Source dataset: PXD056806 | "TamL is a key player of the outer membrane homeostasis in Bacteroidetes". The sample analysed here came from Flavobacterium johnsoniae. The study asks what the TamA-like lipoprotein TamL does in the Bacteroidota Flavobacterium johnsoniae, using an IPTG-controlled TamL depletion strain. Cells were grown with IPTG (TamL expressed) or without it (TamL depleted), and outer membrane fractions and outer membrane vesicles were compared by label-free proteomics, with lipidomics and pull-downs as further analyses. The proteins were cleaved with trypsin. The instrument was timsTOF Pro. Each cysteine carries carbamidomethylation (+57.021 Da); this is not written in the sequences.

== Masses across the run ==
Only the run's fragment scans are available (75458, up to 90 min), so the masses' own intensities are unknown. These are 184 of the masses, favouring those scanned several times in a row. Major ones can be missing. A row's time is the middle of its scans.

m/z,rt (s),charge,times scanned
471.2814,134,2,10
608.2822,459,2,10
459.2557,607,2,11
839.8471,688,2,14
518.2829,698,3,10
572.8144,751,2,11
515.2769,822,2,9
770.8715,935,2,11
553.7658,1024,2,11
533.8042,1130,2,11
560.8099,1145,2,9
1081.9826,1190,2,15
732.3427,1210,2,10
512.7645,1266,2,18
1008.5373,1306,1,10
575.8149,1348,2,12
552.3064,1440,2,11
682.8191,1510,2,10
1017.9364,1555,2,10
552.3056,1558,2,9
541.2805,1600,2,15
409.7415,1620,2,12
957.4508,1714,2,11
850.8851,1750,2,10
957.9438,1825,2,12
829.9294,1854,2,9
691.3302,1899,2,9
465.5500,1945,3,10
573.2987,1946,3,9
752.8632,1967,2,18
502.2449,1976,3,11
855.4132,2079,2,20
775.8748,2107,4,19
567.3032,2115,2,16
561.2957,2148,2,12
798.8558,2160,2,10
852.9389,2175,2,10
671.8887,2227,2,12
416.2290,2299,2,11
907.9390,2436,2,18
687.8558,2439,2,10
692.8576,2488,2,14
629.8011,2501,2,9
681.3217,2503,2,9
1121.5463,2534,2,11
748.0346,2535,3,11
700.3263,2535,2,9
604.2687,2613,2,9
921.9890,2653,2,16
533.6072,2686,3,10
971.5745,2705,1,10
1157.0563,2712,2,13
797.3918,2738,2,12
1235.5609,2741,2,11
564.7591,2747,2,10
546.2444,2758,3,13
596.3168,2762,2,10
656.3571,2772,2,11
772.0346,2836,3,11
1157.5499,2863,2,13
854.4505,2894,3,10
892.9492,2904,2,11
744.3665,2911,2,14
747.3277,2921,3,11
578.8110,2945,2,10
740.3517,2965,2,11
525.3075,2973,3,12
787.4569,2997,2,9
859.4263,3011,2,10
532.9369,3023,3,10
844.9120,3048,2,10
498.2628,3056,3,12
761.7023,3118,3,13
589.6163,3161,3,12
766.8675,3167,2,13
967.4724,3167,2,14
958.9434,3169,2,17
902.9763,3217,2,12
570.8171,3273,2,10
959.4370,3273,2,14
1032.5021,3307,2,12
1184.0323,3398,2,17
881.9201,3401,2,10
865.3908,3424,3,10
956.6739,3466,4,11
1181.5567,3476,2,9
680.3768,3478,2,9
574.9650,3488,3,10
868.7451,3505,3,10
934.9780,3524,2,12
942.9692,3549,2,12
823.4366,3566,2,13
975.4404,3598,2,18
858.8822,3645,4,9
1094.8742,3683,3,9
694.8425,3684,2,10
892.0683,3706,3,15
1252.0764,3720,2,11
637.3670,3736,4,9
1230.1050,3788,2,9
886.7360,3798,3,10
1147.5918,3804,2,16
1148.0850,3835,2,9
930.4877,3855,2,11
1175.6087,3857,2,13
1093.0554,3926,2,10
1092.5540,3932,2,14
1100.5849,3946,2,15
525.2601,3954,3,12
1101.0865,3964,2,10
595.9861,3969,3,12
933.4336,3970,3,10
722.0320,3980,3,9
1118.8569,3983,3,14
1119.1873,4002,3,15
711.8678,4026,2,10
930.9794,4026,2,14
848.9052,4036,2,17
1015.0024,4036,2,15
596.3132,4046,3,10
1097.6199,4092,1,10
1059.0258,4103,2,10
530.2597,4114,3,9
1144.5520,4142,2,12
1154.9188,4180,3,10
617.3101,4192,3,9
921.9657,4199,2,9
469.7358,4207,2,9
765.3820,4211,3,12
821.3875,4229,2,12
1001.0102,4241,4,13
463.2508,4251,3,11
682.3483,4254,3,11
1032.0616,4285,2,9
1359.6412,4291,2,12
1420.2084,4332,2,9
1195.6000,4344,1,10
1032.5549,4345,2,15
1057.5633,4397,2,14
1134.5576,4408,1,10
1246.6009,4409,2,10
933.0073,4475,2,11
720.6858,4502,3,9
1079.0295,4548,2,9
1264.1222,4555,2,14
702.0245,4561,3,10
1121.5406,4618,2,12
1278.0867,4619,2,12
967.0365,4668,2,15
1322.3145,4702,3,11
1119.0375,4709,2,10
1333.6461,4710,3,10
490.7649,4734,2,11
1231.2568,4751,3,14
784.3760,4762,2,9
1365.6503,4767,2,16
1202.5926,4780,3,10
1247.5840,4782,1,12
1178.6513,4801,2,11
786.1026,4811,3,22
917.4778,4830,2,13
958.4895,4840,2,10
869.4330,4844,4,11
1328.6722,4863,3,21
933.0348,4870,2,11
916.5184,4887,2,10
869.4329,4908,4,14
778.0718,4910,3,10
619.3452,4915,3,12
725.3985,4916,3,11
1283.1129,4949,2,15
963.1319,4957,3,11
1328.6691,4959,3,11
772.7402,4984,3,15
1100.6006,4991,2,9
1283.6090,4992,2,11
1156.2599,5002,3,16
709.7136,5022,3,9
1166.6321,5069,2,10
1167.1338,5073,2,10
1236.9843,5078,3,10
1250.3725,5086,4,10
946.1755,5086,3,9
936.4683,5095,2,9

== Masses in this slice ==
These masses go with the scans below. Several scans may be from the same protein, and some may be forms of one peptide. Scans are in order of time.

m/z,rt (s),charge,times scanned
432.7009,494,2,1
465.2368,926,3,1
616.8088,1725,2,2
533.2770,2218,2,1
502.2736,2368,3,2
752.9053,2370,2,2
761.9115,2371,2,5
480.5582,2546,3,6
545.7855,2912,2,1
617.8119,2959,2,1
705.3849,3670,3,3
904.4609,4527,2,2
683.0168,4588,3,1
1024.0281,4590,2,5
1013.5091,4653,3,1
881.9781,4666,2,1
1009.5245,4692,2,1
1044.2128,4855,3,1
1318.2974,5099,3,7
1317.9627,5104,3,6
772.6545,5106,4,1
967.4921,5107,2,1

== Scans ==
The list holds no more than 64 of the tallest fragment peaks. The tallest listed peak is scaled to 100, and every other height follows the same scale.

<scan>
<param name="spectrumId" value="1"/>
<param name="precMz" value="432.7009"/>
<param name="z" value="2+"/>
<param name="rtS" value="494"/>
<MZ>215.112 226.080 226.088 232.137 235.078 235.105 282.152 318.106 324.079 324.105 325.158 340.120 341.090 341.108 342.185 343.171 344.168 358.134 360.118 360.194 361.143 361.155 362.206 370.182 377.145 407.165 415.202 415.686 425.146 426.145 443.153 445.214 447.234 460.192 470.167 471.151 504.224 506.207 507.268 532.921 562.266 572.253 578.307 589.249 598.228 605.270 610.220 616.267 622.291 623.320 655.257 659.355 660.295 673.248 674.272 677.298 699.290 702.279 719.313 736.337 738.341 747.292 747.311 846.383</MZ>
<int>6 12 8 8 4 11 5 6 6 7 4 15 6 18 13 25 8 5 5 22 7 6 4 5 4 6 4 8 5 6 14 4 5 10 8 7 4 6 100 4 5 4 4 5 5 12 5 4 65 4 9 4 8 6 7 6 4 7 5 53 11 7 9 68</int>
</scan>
Explained peaks: 232.137 y2 +GR | 360.194 y3 +Q | 507.268 y4 +F | 622.291 y5 +D | 736.337 y6 +N | 358.134 b3 +QND | 342.185 y3-H2O | 343.171 y3-NH3 | 605.270 y5-NH3 | 719.313 y6-NH3 | 226.080 b2-NH3 | 340.120 b3-H2O | 341.108 b3-NH3 | 673.248 b6-NH3 | 215.112 a2 | 377.145 internal-NDF
Top candidate: QNDFQGR
Match confidence: 0.99
Runners-up: none in contention

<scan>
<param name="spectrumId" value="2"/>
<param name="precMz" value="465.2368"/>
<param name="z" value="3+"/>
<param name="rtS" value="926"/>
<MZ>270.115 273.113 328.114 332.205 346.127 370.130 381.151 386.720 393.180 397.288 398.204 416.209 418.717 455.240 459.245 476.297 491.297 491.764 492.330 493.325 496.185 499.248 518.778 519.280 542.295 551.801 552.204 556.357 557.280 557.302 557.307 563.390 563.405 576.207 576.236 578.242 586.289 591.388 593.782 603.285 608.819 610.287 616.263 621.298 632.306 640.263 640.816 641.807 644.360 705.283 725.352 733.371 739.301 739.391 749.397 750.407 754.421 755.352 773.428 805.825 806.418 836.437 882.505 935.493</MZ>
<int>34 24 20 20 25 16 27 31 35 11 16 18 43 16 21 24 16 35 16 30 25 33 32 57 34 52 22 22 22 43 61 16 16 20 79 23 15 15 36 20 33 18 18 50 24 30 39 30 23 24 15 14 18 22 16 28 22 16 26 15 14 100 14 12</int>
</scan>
Explained peaks: 621.298 y5 | 749.397 y6 +K | 836.437 y7 +S | 418.717 y7++ | 935.493 y8 +V | 518.778 y9++ +T | 640.816 y11++ +DE | 610.287 b11++ | 557.302 y5-CH4SO | 603.285 y5-H2O | 386.720 y7-CH4SO++ | 459.245 y8-H2O++ | 632.306 y11-NH3++
Top candidate: LDETVSKM[+15.9949]EAVR
Match confidence: 0.99
Runners-up: none in contention

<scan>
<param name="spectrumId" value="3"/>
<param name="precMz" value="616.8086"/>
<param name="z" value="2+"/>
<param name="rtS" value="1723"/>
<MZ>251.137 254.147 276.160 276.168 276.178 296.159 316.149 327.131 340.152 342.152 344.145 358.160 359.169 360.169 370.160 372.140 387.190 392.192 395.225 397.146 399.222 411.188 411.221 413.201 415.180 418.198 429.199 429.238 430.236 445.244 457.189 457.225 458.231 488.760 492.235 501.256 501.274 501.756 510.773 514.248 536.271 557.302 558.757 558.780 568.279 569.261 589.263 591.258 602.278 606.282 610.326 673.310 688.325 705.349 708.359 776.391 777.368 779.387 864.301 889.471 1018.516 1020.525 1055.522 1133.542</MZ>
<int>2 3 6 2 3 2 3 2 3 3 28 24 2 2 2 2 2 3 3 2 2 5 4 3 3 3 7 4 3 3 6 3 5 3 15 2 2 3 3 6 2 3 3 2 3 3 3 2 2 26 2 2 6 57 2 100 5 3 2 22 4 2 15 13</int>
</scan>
Explained peaks: 276.168 y2 +TR | 492.235 y4 +TD | 606.282 y5 +N | 705.349 y6 +V | 776.391 y7 +A | 889.471 y8 +L | 445.244 y8++ | 1018.516 y9 +E | 1133.542 y10 +D | 344.145 b3 +VDE | 457.225 b4 +L | 589.263 y5-NH3 | 688.325 y6-NH3 | 501.256 y9-NH3++ | 558.757 y10-NH3++ | 316.149 a3 | 340.152 internal-DEL-H2O | 358.160 internal-DEL | 429.199 internal-DELA
Top candidate: VDELAVNTDTR
Match confidence: 0.99
Runners-up: none in contention

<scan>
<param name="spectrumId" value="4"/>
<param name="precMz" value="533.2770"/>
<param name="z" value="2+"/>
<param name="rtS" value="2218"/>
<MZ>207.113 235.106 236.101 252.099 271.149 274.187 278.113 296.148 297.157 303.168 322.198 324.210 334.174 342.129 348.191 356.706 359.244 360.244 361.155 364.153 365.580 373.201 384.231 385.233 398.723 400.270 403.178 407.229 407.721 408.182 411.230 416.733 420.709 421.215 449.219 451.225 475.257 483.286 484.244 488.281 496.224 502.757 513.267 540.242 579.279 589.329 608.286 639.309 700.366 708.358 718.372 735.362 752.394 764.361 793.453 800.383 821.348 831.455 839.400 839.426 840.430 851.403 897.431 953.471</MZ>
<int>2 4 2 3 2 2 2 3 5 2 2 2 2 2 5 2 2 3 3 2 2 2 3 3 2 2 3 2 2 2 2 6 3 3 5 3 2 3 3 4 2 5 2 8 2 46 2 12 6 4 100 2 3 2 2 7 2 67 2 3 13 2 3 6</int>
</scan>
Explained peaks: 359.244 y3 +IAR | 488.281 y4 +E | 589.329 y5 +T | 718.372 y6 +E | 831.455 y7 +I | 235.106 b2 +AY | 348.191 b3 +I | 700.366 y6-H2O | 407.229 y7-H2O++ | 407.721 y7-NH3++ | 207.113 a2
Top candidate: AYIETEIAR
Match confidence: 0.90
Runners-up: none in contention
Likely also present: LNSIVDYSR (2+), giving 540.242 y4 | 639.309 y5 | 752.394 y6 | 839.426 y7 | 953.471 y8

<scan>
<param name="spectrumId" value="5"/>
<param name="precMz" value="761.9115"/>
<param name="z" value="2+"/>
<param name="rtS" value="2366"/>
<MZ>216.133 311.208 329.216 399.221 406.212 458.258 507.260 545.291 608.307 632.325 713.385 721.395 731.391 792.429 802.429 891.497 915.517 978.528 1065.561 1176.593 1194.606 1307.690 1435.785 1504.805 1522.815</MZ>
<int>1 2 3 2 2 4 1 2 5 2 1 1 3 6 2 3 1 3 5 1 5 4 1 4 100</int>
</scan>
Explained peaks: 406.212 y4 | 507.260 y5 +T | 608.307 y6 +T | 721.395 y7 +I | 792.429 y8 +A | 891.497 y9 +V | 978.528 y10 +S | 1065.561 y11 +S | 1194.606 y12 +E | 1307.690 y13 +L | 1435.785 y14 +K | 216.133 b2 +SK | 329.216 b3 +L | 458.258 b4 +E | 545.291 b5 +S | 632.325 b6 +S | 731.391 b7 +V | 802.429 b8 +A | 915.517 b9 +I | 1176.593 y12-H2O | 311.208 b3-H2O | 713.385 b7-H2O | 1522.815 precursor
Top candidate: SKLESSVAITTMGAK
Match confidence: 0.99
Runners-up: none in contention

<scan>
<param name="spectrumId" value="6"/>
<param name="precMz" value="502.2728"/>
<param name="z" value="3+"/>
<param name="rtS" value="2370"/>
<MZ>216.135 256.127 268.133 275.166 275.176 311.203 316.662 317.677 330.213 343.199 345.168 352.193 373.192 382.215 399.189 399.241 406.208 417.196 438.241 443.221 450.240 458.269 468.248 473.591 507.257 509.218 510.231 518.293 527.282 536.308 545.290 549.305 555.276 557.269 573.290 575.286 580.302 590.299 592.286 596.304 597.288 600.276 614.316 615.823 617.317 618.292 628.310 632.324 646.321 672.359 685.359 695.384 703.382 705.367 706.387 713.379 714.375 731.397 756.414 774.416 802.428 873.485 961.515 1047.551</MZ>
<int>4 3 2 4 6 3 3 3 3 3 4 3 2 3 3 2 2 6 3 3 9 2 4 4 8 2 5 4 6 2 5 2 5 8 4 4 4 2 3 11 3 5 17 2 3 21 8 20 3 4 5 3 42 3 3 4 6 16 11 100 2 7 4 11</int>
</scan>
Against scan 5, this peptide measures about 18.01 Da lighter. The peaks in common include that scan's b2, b4, b5, b6, b7, b8, y4 and y5. Moved by the same mass: scan 5's y6 to 590.299, y7 to 703.382, y8 to 774.416, y9 to 873.485, y11 to 1047.551.
Explained peaks: 275.176 y3 +GAK | 406.208 y4 +M | 507.257 y5 +T | 590.299 y6 +T[-18.0106] | 703.382 y7 +I | 352.193 y7++ | 774.416 y8 +A | 873.485 y9 +V | 1047.551 y11 +SS | 216.135 b2 +SK | 458.269 b4 +LE | 545.290 b5 +S | 632.324 b6 +S | 316.662 b6++ | 731.397 b7 +V | 802.428 b8 +A | 615.823 b12++ | 685.359 y7-H2O | 756.414 y8-H2O | 311.203 b3-H2O | 527.282 b5-H2O | 614.316 b6-H2O | 713.379 b7-H2O | 714.375 b7-NH3 | 417.196 internal-LESS
Top candidate: SKLESSVAIT[-18.0106]TMGAK
Match confidence: 0.85
Runners-up: none in contention

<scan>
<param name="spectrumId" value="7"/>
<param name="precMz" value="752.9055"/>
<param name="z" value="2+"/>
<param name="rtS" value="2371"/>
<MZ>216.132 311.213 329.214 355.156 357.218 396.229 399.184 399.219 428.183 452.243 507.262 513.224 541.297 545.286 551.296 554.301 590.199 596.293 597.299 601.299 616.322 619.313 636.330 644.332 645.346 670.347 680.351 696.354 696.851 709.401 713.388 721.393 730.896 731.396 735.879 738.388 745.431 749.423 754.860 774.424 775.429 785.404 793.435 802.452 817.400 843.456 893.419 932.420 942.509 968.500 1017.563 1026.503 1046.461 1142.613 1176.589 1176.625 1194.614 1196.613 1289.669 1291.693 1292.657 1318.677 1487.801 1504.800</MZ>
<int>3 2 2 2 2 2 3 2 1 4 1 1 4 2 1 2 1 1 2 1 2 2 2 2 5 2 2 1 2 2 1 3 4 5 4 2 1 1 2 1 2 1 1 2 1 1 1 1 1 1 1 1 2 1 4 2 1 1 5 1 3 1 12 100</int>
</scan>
Same neutral mass as scan 6, at another charge and at about the same time. The peaks in common include that scan's b2, b5, b7, y5 and y8.
Explained peaks: 507.262 y5 | 774.424 y8 +AIT[-18.0106] | 1176.589 y12 | 1289.669 y13 +L | 645.346 y13++ | 709.401 y14++ +K | 216.132 b2 +SK | 329.214 b3 +L | 545.286 b5 +ES | 731.396 b7 +SV | 644.332 b13++ | 942.509 y10-H2O | 636.330 y13-H2O++ | 311.213 b3-H2O | 713.388 b7-H2O | 785.404 b8-NH3 | 541.297 b11-H2O++ | 1504.800 precursor
Top candidate: SKLESSVAIT[-18.0106]TMGAK
Match confidence: 0.60
Runners-up: SKLESS[-18.0106]VAITTMGAK (confidence 0.15); SKLESSVAITT[-18.0106]MGAK (confidence 0.05)

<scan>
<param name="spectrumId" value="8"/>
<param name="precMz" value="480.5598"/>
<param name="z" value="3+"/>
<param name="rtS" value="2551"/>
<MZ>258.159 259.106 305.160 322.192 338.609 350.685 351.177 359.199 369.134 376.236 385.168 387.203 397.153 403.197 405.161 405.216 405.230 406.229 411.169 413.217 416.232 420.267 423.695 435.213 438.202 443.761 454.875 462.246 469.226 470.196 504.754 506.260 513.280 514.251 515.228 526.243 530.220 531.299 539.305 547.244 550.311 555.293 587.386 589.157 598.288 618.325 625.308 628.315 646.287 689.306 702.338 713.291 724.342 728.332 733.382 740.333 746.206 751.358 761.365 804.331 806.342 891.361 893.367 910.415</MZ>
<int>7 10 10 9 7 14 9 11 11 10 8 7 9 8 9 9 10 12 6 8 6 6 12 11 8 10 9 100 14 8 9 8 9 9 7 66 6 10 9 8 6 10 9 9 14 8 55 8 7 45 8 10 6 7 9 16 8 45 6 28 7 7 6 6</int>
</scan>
Explained peaks: 322.192 y2 +FR | 469.226 y3 +M[+15.9949] | 526.243 y4 +G | 689.306 y5 +Y | 804.331 y6 +D | 891.361 y7 +S | 547.244 y9++ +TT | 751.358 b7 | 305.160 y2-NH3 | 462.246 y4-CH4SO | 625.308 y5-CH4SO | 740.333 y6-CH4SO | 531.299 b5-H2O | 618.325 b6-H2O | 405.161 internal-TTSD
Top candidate: AKFTTSDYGM[+15.9949]FR
Match confidence: 0.99
Runners-up: none in contention

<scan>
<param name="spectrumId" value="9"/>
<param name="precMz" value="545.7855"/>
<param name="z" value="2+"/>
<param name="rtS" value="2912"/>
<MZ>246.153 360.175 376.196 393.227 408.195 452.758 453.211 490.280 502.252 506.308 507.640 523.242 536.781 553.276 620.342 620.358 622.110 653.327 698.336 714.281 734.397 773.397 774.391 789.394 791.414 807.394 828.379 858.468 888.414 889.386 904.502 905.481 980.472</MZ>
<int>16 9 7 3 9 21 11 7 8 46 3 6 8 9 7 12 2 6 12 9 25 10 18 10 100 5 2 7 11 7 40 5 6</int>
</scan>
Explained peaks: 246.153 y2 +AR | 393.227 y3 +F | 506.308 y4 +L | 620.358 y5 +N | 734.397 y6 +N | 791.414 y7 +G | 904.502 y8 +I | 452.758 y8++ | 698.336 b7 | 376.196 y3-NH3 | 774.391 y7-NH3 | 453.211 b5-H2O | 828.379 b8-NH3 | 536.781 precursor-H2O++
Top candidate: GEIGNNLFAR
Match confidence: 0.99
Runners-up: none in contention

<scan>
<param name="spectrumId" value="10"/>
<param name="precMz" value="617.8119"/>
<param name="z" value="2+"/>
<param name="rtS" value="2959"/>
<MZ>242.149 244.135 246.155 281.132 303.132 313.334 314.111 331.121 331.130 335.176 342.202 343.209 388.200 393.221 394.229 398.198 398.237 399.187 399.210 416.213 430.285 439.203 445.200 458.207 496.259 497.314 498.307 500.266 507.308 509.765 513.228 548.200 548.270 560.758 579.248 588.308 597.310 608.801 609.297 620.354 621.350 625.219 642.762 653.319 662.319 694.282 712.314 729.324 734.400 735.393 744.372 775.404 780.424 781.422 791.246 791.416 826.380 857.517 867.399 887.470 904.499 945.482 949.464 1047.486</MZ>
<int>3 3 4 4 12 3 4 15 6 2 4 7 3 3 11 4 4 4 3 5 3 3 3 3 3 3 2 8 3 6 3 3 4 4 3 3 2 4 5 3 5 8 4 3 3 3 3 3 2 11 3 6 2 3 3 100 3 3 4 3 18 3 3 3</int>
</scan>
Against scan 9, this peptide measures about 144.05 Da heavier. Recurring here: scan 9's y2, y3, y5, y6, y7 and y8.
Explained peaks: 246.155 y2 +AR | 393.221 y3 +F | 620.354 y5 +NL | 734.400 y6 +N | 791.416 y7 +G | 904.499 y8 +I | 331.121 b4 | 729.324 b8 | 887.470 y8-NH3 | 303.132 a4 | 608.801 precursor-H2O++ | 609.297 precursor-NH3++
Top candidate: SGGEIGNNLFAR
Match confidence: 0.99
Runners-up: none in contention

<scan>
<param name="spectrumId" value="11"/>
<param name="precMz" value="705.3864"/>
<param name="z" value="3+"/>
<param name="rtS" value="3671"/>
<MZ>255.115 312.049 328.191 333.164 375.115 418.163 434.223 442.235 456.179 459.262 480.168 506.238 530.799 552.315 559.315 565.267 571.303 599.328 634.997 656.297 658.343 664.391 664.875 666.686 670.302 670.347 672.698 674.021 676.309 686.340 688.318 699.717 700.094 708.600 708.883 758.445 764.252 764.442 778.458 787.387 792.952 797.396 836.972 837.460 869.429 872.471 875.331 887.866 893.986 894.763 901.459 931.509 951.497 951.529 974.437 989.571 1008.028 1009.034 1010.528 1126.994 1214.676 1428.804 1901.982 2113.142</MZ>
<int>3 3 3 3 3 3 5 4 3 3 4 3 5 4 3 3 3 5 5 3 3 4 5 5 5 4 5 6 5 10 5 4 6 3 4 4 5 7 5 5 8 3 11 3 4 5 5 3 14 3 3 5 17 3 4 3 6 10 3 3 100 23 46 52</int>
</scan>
Explained peaks: 434.223 y4 | 989.571 y9 | 530.799 y10++ +A | 559.315 y11++ +G | 1214.676 y12 +P | 664.391 y13++ +I | 1428.804 y14 +T | 764.442 y15++ +V | 792.952 y16++ +G | 893.986 y18++ +DS | 1901.982 y19 +D | 951.497 y19++ | 1008.028 y20++ +L | 328.191 b3 +VLD | 686.340 b7 | 787.387 b8 +T | 758.445 y7-H2O | 599.328 y12-NH3++ | 658.343 a7 | 699.717 precursor-NH3+++ | 375.115 internal-DDSG
Top candidate: VLDDSGVTIPGANVTLKETGK
Match confidence: 0.99
Runners-up: none in contention

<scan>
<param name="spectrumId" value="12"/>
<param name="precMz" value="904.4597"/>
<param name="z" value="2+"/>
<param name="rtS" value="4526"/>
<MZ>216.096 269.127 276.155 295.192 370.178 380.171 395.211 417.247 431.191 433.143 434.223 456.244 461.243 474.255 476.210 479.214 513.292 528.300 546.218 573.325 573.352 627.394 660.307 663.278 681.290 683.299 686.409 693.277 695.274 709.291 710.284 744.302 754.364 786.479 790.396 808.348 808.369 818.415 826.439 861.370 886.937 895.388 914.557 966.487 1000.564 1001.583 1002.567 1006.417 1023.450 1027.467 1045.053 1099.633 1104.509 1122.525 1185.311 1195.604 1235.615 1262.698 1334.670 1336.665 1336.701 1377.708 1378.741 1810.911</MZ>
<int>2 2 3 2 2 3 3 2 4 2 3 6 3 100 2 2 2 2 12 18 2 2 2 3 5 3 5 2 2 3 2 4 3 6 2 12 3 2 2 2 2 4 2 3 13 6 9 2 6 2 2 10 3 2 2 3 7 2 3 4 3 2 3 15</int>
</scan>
Explained peaks: 276.155 y2 +EK | 474.255 y4 +PT | 573.325 y5 +V | 686.409 y6 +L | 1000.564 y9 +SQV | 1099.633 y10 +V | 1262.698 y11 +Y | 1377.708 y12 +D | 431.191 b4 | 546.218 b5 +D | 709.291 b6 +Y | 808.348 b7 +V | 895.388 b8 +S | 1023.450 b9 +Q | 1122.525 b10 +V | 1235.615 b11 +L | 1334.670 b12 +V | 456.244 y4-H2O | 1006.417 b9-NH3 | 1104.509 b10-H2O | 681.290 a6 | 216.096 internal-SQ
Top candidate: LGMEDYVSQVLVPTEK
Match confidence: 0.99
Runners-up: none in contention

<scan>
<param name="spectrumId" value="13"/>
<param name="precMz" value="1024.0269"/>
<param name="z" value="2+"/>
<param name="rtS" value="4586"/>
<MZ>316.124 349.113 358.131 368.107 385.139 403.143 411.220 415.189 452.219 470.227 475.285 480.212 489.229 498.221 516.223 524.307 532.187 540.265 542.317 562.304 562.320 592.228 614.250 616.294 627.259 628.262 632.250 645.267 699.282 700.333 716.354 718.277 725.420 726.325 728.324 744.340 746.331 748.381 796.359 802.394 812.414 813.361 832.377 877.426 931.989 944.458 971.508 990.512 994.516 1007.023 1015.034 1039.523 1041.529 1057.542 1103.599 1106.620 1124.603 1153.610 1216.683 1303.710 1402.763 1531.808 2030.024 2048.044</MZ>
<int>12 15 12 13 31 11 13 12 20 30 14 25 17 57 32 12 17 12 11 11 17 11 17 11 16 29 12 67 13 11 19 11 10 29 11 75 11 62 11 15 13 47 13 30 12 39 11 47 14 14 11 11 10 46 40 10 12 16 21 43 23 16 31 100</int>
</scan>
Explained peaks: 475.285 y4 | 562.320 y5 +S | 748.381 y7 +GE | 877.426 y8 +E | 990.512 y9 +L | 1103.599 y10 +L | 1216.683 y11 +L | 1303.710 y12 +S | 1402.763 y13 +V | 1531.808 y14 +E | 403.143 b4 | 516.223 b5 +I | 645.267 b6 +E | 744.340 b7 +V | 944.458 b9 +SL | 1057.542 b10 +L | 385.139 b4-H2O | 498.221 b5-H2O | 627.259 b6-H2O | 726.325 b7-H2O | 813.361 b8-H2O | 1039.523 b10-H2O | 1015.034 precursor-H2O++
Top candidate: EGESIEVSLLLEGESQSLK
Match confidence: 0.99
Runners-up: none in contention

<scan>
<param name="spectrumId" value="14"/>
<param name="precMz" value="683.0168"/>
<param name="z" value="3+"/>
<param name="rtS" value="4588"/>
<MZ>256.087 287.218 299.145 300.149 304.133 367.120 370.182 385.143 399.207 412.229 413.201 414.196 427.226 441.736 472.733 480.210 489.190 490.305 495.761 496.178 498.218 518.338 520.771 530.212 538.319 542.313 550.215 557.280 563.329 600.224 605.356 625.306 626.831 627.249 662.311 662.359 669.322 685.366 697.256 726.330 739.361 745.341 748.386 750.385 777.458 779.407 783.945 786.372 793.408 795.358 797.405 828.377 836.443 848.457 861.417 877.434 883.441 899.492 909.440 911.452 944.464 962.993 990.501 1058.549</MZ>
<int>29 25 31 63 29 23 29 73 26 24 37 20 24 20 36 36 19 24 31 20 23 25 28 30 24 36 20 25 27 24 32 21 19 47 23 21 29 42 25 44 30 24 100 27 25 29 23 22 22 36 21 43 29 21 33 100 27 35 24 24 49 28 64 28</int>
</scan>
Same neutral mass as scan 13, at another charge and at about the same time. Shared peaks include scan 13's b9, y7 and y8.
Explained peaks: 748.386 y7 | 877.434 y8 +E | 495.761 y9++ +L | 944.464 b9 | 385.143 b4-H2O | 498.218 b5-H2O | 726.330 b7-H2O
Top candidate: EGESIEVSLLLEGESQSLK
Match confidence: 0.60
Runners-up: none in contention

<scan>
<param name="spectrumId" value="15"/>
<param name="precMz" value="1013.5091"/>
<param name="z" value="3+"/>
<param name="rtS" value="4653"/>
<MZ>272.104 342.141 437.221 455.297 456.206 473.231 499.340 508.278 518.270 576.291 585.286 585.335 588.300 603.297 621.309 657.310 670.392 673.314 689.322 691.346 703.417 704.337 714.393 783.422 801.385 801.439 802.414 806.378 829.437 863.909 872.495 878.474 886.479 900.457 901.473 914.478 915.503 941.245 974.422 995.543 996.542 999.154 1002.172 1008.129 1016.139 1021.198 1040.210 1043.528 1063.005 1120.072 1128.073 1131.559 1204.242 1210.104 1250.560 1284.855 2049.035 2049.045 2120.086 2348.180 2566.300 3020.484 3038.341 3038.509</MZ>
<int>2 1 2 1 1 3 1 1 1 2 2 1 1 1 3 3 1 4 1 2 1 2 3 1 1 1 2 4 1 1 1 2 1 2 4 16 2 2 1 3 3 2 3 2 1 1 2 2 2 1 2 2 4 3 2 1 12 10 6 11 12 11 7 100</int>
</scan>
Explained peaks: 2049.045 y19 | 2120.086 y20 +A | 2348.180 y22 +NN | 1210.104 y23++ +A | 2566.300 y24 +F | 473.231 b6 | 691.346 b8 +FA | 342.141 b5-H2O | 3038.509 precursor
Top candidate: GGSASIFANNAPGGIINFISKTGQNDFQGR
Match confidence: 0.60
Runners-up: none in contention

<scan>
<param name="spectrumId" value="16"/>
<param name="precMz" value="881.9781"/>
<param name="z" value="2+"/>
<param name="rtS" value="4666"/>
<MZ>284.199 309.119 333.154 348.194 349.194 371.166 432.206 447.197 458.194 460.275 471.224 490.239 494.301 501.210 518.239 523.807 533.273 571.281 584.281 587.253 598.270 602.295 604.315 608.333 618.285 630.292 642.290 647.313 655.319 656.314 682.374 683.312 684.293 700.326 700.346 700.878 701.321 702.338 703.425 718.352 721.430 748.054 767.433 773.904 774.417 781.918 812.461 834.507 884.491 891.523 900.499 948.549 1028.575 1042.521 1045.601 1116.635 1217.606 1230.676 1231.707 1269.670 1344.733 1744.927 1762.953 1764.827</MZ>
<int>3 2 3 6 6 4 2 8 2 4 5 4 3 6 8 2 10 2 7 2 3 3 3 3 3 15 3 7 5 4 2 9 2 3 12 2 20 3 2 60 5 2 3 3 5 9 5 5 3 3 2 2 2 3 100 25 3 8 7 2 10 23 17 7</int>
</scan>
Explained peaks: 494.301 y4 | 608.333 y5 +N | 721.430 y6 +I | 834.507 y7 +I | 891.523 y8 +G | 948.549 y9 +G | 1045.601 y10 +P | 1116.635 y11 +A | 1230.676 y12 +N | 1344.733 y13 +N | 781.918 y15++ +FA | 348.194 b3 +SIF | 533.273 b5 +AN | 647.313 b6 +N | 718.352 b7 +A | 1042.521 b11 | 1269.670 b13 +IN | 703.425 y6-H2O | 1028.575 y10-NH3 | 630.292 b6-NH3 | 700.346 b7-H2O | 701.321 b7-NH3 | 1762.953 precursor | 284.199 internal-GII | 333.154 internal-FAN | 371.166 internal-ANNA | 447.197 internal-FANN
Top candidate: SIFANNAPGGIINFISK
Match confidence: 0.99
Runners-up: none in contention

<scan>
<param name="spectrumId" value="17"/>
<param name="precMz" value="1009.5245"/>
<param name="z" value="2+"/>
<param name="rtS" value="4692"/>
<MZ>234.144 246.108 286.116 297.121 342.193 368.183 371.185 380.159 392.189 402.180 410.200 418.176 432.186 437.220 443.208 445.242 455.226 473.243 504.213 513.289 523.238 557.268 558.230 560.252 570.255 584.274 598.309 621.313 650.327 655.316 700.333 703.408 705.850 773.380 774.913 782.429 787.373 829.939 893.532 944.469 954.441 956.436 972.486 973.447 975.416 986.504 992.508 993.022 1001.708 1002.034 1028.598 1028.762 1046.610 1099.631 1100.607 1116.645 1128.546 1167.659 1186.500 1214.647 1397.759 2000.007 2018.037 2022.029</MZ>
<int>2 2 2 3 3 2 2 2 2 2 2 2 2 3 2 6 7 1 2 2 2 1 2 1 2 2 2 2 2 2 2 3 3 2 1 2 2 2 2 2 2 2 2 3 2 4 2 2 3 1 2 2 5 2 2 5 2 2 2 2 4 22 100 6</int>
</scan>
Explained peaks: -
Top candidate: no peptide assigned

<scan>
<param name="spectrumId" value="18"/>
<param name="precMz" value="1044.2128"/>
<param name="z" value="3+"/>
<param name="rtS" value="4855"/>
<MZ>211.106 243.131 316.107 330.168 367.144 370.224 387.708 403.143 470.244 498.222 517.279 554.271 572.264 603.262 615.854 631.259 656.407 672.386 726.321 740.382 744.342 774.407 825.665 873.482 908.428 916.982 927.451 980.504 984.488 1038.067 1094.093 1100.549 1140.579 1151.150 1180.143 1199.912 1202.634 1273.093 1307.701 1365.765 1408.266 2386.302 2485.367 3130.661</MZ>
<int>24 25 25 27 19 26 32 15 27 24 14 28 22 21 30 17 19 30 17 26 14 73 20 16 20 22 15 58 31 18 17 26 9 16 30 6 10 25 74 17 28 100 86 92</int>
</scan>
Explained peaks: 517.279 y5 | 774.407 y8 +VTG | 387.708 y8++ | 873.482 y9 +V | 980.504 y19++ | 2386.302 y23 | 2485.367 y24 +V | 1307.701 y25++ +E | 403.143 b4 | 744.342 b7 +IEV | 498.222 b5-H2O | 726.321 b7-H2O | 330.168 internal-ESI
Top candidate: EGESIEVSLLLEGESQSLKEVVVTGSSAPR isolated at M+1
Match confidence: 0.90
Runners-up: none in contention

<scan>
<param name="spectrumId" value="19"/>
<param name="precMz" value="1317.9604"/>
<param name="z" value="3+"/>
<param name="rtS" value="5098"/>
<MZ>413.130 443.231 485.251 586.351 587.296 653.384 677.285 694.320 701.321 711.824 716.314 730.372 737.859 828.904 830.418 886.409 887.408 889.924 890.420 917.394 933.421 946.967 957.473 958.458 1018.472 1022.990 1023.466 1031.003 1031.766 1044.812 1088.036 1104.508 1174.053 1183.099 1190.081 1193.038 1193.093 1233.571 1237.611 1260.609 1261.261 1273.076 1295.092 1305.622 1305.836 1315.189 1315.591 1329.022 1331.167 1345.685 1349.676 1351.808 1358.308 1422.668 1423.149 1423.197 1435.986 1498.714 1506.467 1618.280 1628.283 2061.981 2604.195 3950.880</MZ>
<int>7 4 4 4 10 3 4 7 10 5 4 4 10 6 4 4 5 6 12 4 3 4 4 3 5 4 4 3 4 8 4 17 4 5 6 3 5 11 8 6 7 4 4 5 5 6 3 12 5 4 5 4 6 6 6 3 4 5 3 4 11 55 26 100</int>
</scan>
Explained peaks: 485.251 y3 +FYR | 701.321 y5 +DT | 886.409 y7 +NA | 1104.508 y9 +FA | 1031.003 y18++ | 1422.668 y25++ | 1618.280 y28++ +EYV | 1261.261 y34+++ | 1349.676 b13 | 887.408 y7 isotope
Top candidate: GIPSAGAYEYVQIQEDGLPVFEDGALQFANADTFYR
Match confidence: 0.60
Runners-up: none in contention

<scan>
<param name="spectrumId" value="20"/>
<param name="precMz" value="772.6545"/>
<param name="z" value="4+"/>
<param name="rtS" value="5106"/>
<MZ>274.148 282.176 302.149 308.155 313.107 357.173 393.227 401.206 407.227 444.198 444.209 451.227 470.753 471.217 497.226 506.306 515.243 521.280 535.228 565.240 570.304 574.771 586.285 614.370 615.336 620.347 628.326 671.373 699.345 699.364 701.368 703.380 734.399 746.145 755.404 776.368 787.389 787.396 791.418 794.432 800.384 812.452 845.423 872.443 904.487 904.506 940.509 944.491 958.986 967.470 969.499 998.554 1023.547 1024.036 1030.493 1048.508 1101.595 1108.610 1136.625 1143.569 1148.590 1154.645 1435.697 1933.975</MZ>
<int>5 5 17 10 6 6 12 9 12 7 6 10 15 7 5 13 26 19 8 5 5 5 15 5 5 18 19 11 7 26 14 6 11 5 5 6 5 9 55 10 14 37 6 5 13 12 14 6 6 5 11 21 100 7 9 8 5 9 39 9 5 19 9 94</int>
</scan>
Against scan 10, the neutral mass is about 1852.98 Da heavier. Shared peaks include scan 10's y3, y5, y6, y7 and y8.
Explained peaks: 393.227 y3 +FAR | 506.306 y4 +L | 620.347 y5 +N | 734.399 y6 +N | 791.418 y7 +G | 904.506 y8 +I | 1933.975 y19 | 1024.036 y20++ +I | 444.209 b5 | 515.243 b6 +A | 586.285 b7 +A | 699.364 b8 +L | 812.452 b9 +L | 940.509 b10 +Q | 1154.645 b12 +TI | 958.986 y19-NH3++ | 794.432 b9-H2O | 1023.547 b11-H2O | 1136.625 b12-H2O | 671.373 a8 | 302.149 internal-PGF
Top candidate: APSSTAALLQTIPGFVVEASGGEIGNNLFAR
Match confidence: 0.90
Runners-up: none in contention

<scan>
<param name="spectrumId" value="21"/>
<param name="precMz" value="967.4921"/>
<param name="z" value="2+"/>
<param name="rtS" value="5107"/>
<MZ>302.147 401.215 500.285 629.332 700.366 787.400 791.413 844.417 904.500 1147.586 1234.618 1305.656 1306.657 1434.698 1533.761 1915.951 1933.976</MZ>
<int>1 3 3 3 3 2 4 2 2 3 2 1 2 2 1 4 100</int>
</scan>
Explained peaks: 791.413 y7 | 904.500 y8 +I | 1147.586 y11 +GGE | 1234.618 y12 +S | 1305.656 y13 +A | 1434.698 y14 +E | 1533.761 y15 +V | 302.147 b3 +PGF | 401.215 b4 +V | 500.285 b5 +V | 629.332 b6 +E | 700.366 b7 +A | 787.400 b8 +S | 844.417 b9 +G | 1933.976 precursor | 1306.657 y13 isotope
Top candidate: PGFVVEASGGEIGNNLFAR
Match confidence: 0.99
Runners-up: none in contention

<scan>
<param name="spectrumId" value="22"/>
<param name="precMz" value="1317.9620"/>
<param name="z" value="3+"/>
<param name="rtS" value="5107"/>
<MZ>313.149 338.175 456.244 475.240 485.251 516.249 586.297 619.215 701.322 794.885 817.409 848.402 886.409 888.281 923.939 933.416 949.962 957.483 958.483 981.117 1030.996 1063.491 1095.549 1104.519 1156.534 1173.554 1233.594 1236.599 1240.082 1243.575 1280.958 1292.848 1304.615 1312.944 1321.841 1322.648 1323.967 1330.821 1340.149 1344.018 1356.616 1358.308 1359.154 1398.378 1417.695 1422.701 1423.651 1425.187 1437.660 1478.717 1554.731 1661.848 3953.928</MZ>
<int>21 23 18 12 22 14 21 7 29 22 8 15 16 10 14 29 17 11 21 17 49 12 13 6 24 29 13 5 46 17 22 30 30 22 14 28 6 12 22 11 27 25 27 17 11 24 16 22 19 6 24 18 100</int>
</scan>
Explained peaks: 485.251 y3 +FYR | 586.297 y4 +T | 701.322 y5 +D | 886.409 y7 +NA | 1104.519 y9 +FA | 794.885 y14++ | 1030.996 y18++ | 1173.554 y21++ +DGL | 1422.701 y25++ | 1236.599 b12 | 923.939 y16-H2O++ | 313.149 internal-PSAG
Top candidate: GIPSAGAYEYVQIQEDGLPVFEDGALQFANADTFYR
Match confidence: 0.90
Runners-up: none in contention

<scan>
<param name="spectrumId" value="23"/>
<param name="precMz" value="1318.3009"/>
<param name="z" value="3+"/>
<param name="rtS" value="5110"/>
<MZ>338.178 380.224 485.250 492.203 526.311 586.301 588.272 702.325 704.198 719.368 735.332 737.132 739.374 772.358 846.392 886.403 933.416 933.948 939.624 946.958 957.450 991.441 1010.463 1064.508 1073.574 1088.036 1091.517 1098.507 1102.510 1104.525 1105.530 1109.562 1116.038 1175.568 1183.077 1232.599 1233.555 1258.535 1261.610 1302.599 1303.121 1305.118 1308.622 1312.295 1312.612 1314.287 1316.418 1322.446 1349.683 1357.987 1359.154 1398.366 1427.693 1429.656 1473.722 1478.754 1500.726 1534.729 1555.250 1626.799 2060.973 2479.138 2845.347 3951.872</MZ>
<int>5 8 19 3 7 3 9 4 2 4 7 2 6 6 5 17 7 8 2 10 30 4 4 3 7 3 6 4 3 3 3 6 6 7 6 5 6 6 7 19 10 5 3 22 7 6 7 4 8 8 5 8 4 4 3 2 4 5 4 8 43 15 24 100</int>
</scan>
Explained peaks: 338.178 y2 +YR | 485.250 y3 +F | 586.301 y4 +T | 772.358 y6 +AD | 886.403 y7 +N | 957.450 y8 +A | 1104.525 y9 +F | 1473.722 y13 | 2060.973 y18 | 1116.038 y20++ +GL | 846.392 b9 | 1349.683 b13 | 2479.138 b23 | 991.441 b10-H2O | 1312.295 precursor-NH3+++ | 3951.872 precursor | 1105.530 y9 isotope
Top candidate: GIPSAGAYEYVQIQEDGLPVFEDGALQFANADTFYR isolated at M+1
Match confidence: 0.55
Runners-up: GIPSAGAYEYVQIQ[+0.9840]EDGLPVFEDGALQFANADTFYR (confidence 0.15); GIPSAGAYEYVQIQEDGLPVFEDGALQ[+0.9840]FANADTFYR (confidence 0.05)

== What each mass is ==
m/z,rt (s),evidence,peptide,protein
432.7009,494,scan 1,QNDFQGR,"Outer membrane receptor proteins, mostly Fe transport (A0A1M5H4G5)"
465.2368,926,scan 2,LDETVSKM[+15.9949]EAVR,"Outer membrane receptor proteins, mostly Fe transport (A0A1M5H4G5)"
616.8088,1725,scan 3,VDELAVNTDTR,nusG
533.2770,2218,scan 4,AYIETEIAR,nusG
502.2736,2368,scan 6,SKLESSVAIT[-18.0106]TMGAK,"Outer membrane receptor proteins, mostly Fe transport (A0A1M5H4G5)"
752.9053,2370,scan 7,SKLESSVAIT[-18.0106]TMGAK (site uncertain),"Outer membrane receptor proteins, mostly Fe transport (A0A1M5H4G5)"
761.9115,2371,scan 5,SKLESSVAITTMGAK,"Outer membrane receptor proteins, mostly Fe transport (A0A1M5H4G5)"
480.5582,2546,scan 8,AKFTTSDYGM[+15.9949]FR,"Outer membrane receptor proteins, mostly Fe transport (A0A1M5H4G5)"
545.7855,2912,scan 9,GEIGNNLFAR,"Outer membrane receptor proteins, mostly Fe transport (A0A1M5H4G5)"
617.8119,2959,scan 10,SGGEIGNNLFAR,"Outer membrane receptor proteins, mostly Fe transport (A0A1M5H4G5)"
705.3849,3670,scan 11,VLDDSGVTIPGANVTLKETGK,"Outer membrane receptor proteins, mostly Fe transport (A0A1M5H4G5)"
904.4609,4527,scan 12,LGMEDYVSQVLVPTEK,nusG
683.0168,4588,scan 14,EGESIEVSLLLEGESQSLK (uncertain),"Outer membrane receptor proteins, mostly Fe transport (A0A1M5H4G5), if the peptide is right"
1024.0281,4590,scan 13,EGESIEVSLLLEGESQSLK,"Outer membrane receptor proteins, mostly Fe transport (A0A1M5H4G5)"
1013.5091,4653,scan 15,GGSASIFANNAPGGIINFISKTGQNDFQGR (uncertain),"Outer membrane receptor proteins, mostly Fe transport (A0A1M5H4G5), if the peptide is right"
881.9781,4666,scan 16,SIFANNAPGGIINFISK,"Outer membrane receptor proteins, mostly Fe transport (A0A1M5H4G5)"
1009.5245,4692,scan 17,not assigned,-
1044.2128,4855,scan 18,EGESIEVSLLLEGESQSLKEVVVTGSSAPR isolated at M+1,"Outer membrane receptor proteins, mostly Fe transport (A0A1M5H4G5)"
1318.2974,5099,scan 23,GIPSAGAYEYVQIQEDGLPVFEDGALQFANADTFYR isolated at M+1 (uncertain),"Outer membrane receptor proteins, mostly Fe transport (A0A1M5H4G5), if the peptide is right"
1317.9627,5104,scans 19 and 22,GIPSAGAYEYVQIQEDGLPVFEDGALQFANADTFYR,"Outer membrane receptor proteins, mostly Fe transport (A0A1M5H4G5)"
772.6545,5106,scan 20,APSSTAALLQTIPGFVVEASGGEIGNNLFAR,"Outer membrane receptor proteins, mostly Fe transport (A0A1M5H4G5)"
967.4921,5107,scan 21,PGFVVEASGGEIGNNLFAR,"Outer membrane receptor proteins, mostly Fe transport (A0A1M5H4G5)"

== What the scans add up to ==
- Scans 1, 2, 5, 6, 7, 8, 9, 10, 11, 13, 16, 18, 20, 21 and 22: 13 peptides of Outer membrane receptor proteins, mostly Fe transport (SAMN05444388_101690, A0A1M5H4G5). These scans cover residues 36-56, 96-140, 146-224, 229-245 and 248-266 of its 879 residues. Scans 14, 15, 19 and 23 may belong here too.
- Scans 3, 4 and 12: 3 peptides of Transcription termination/antitermination protein NusG (nusG, A0A1M5U8Q4). These scans cover residues 24-48 and 116-126 of its 183 residues.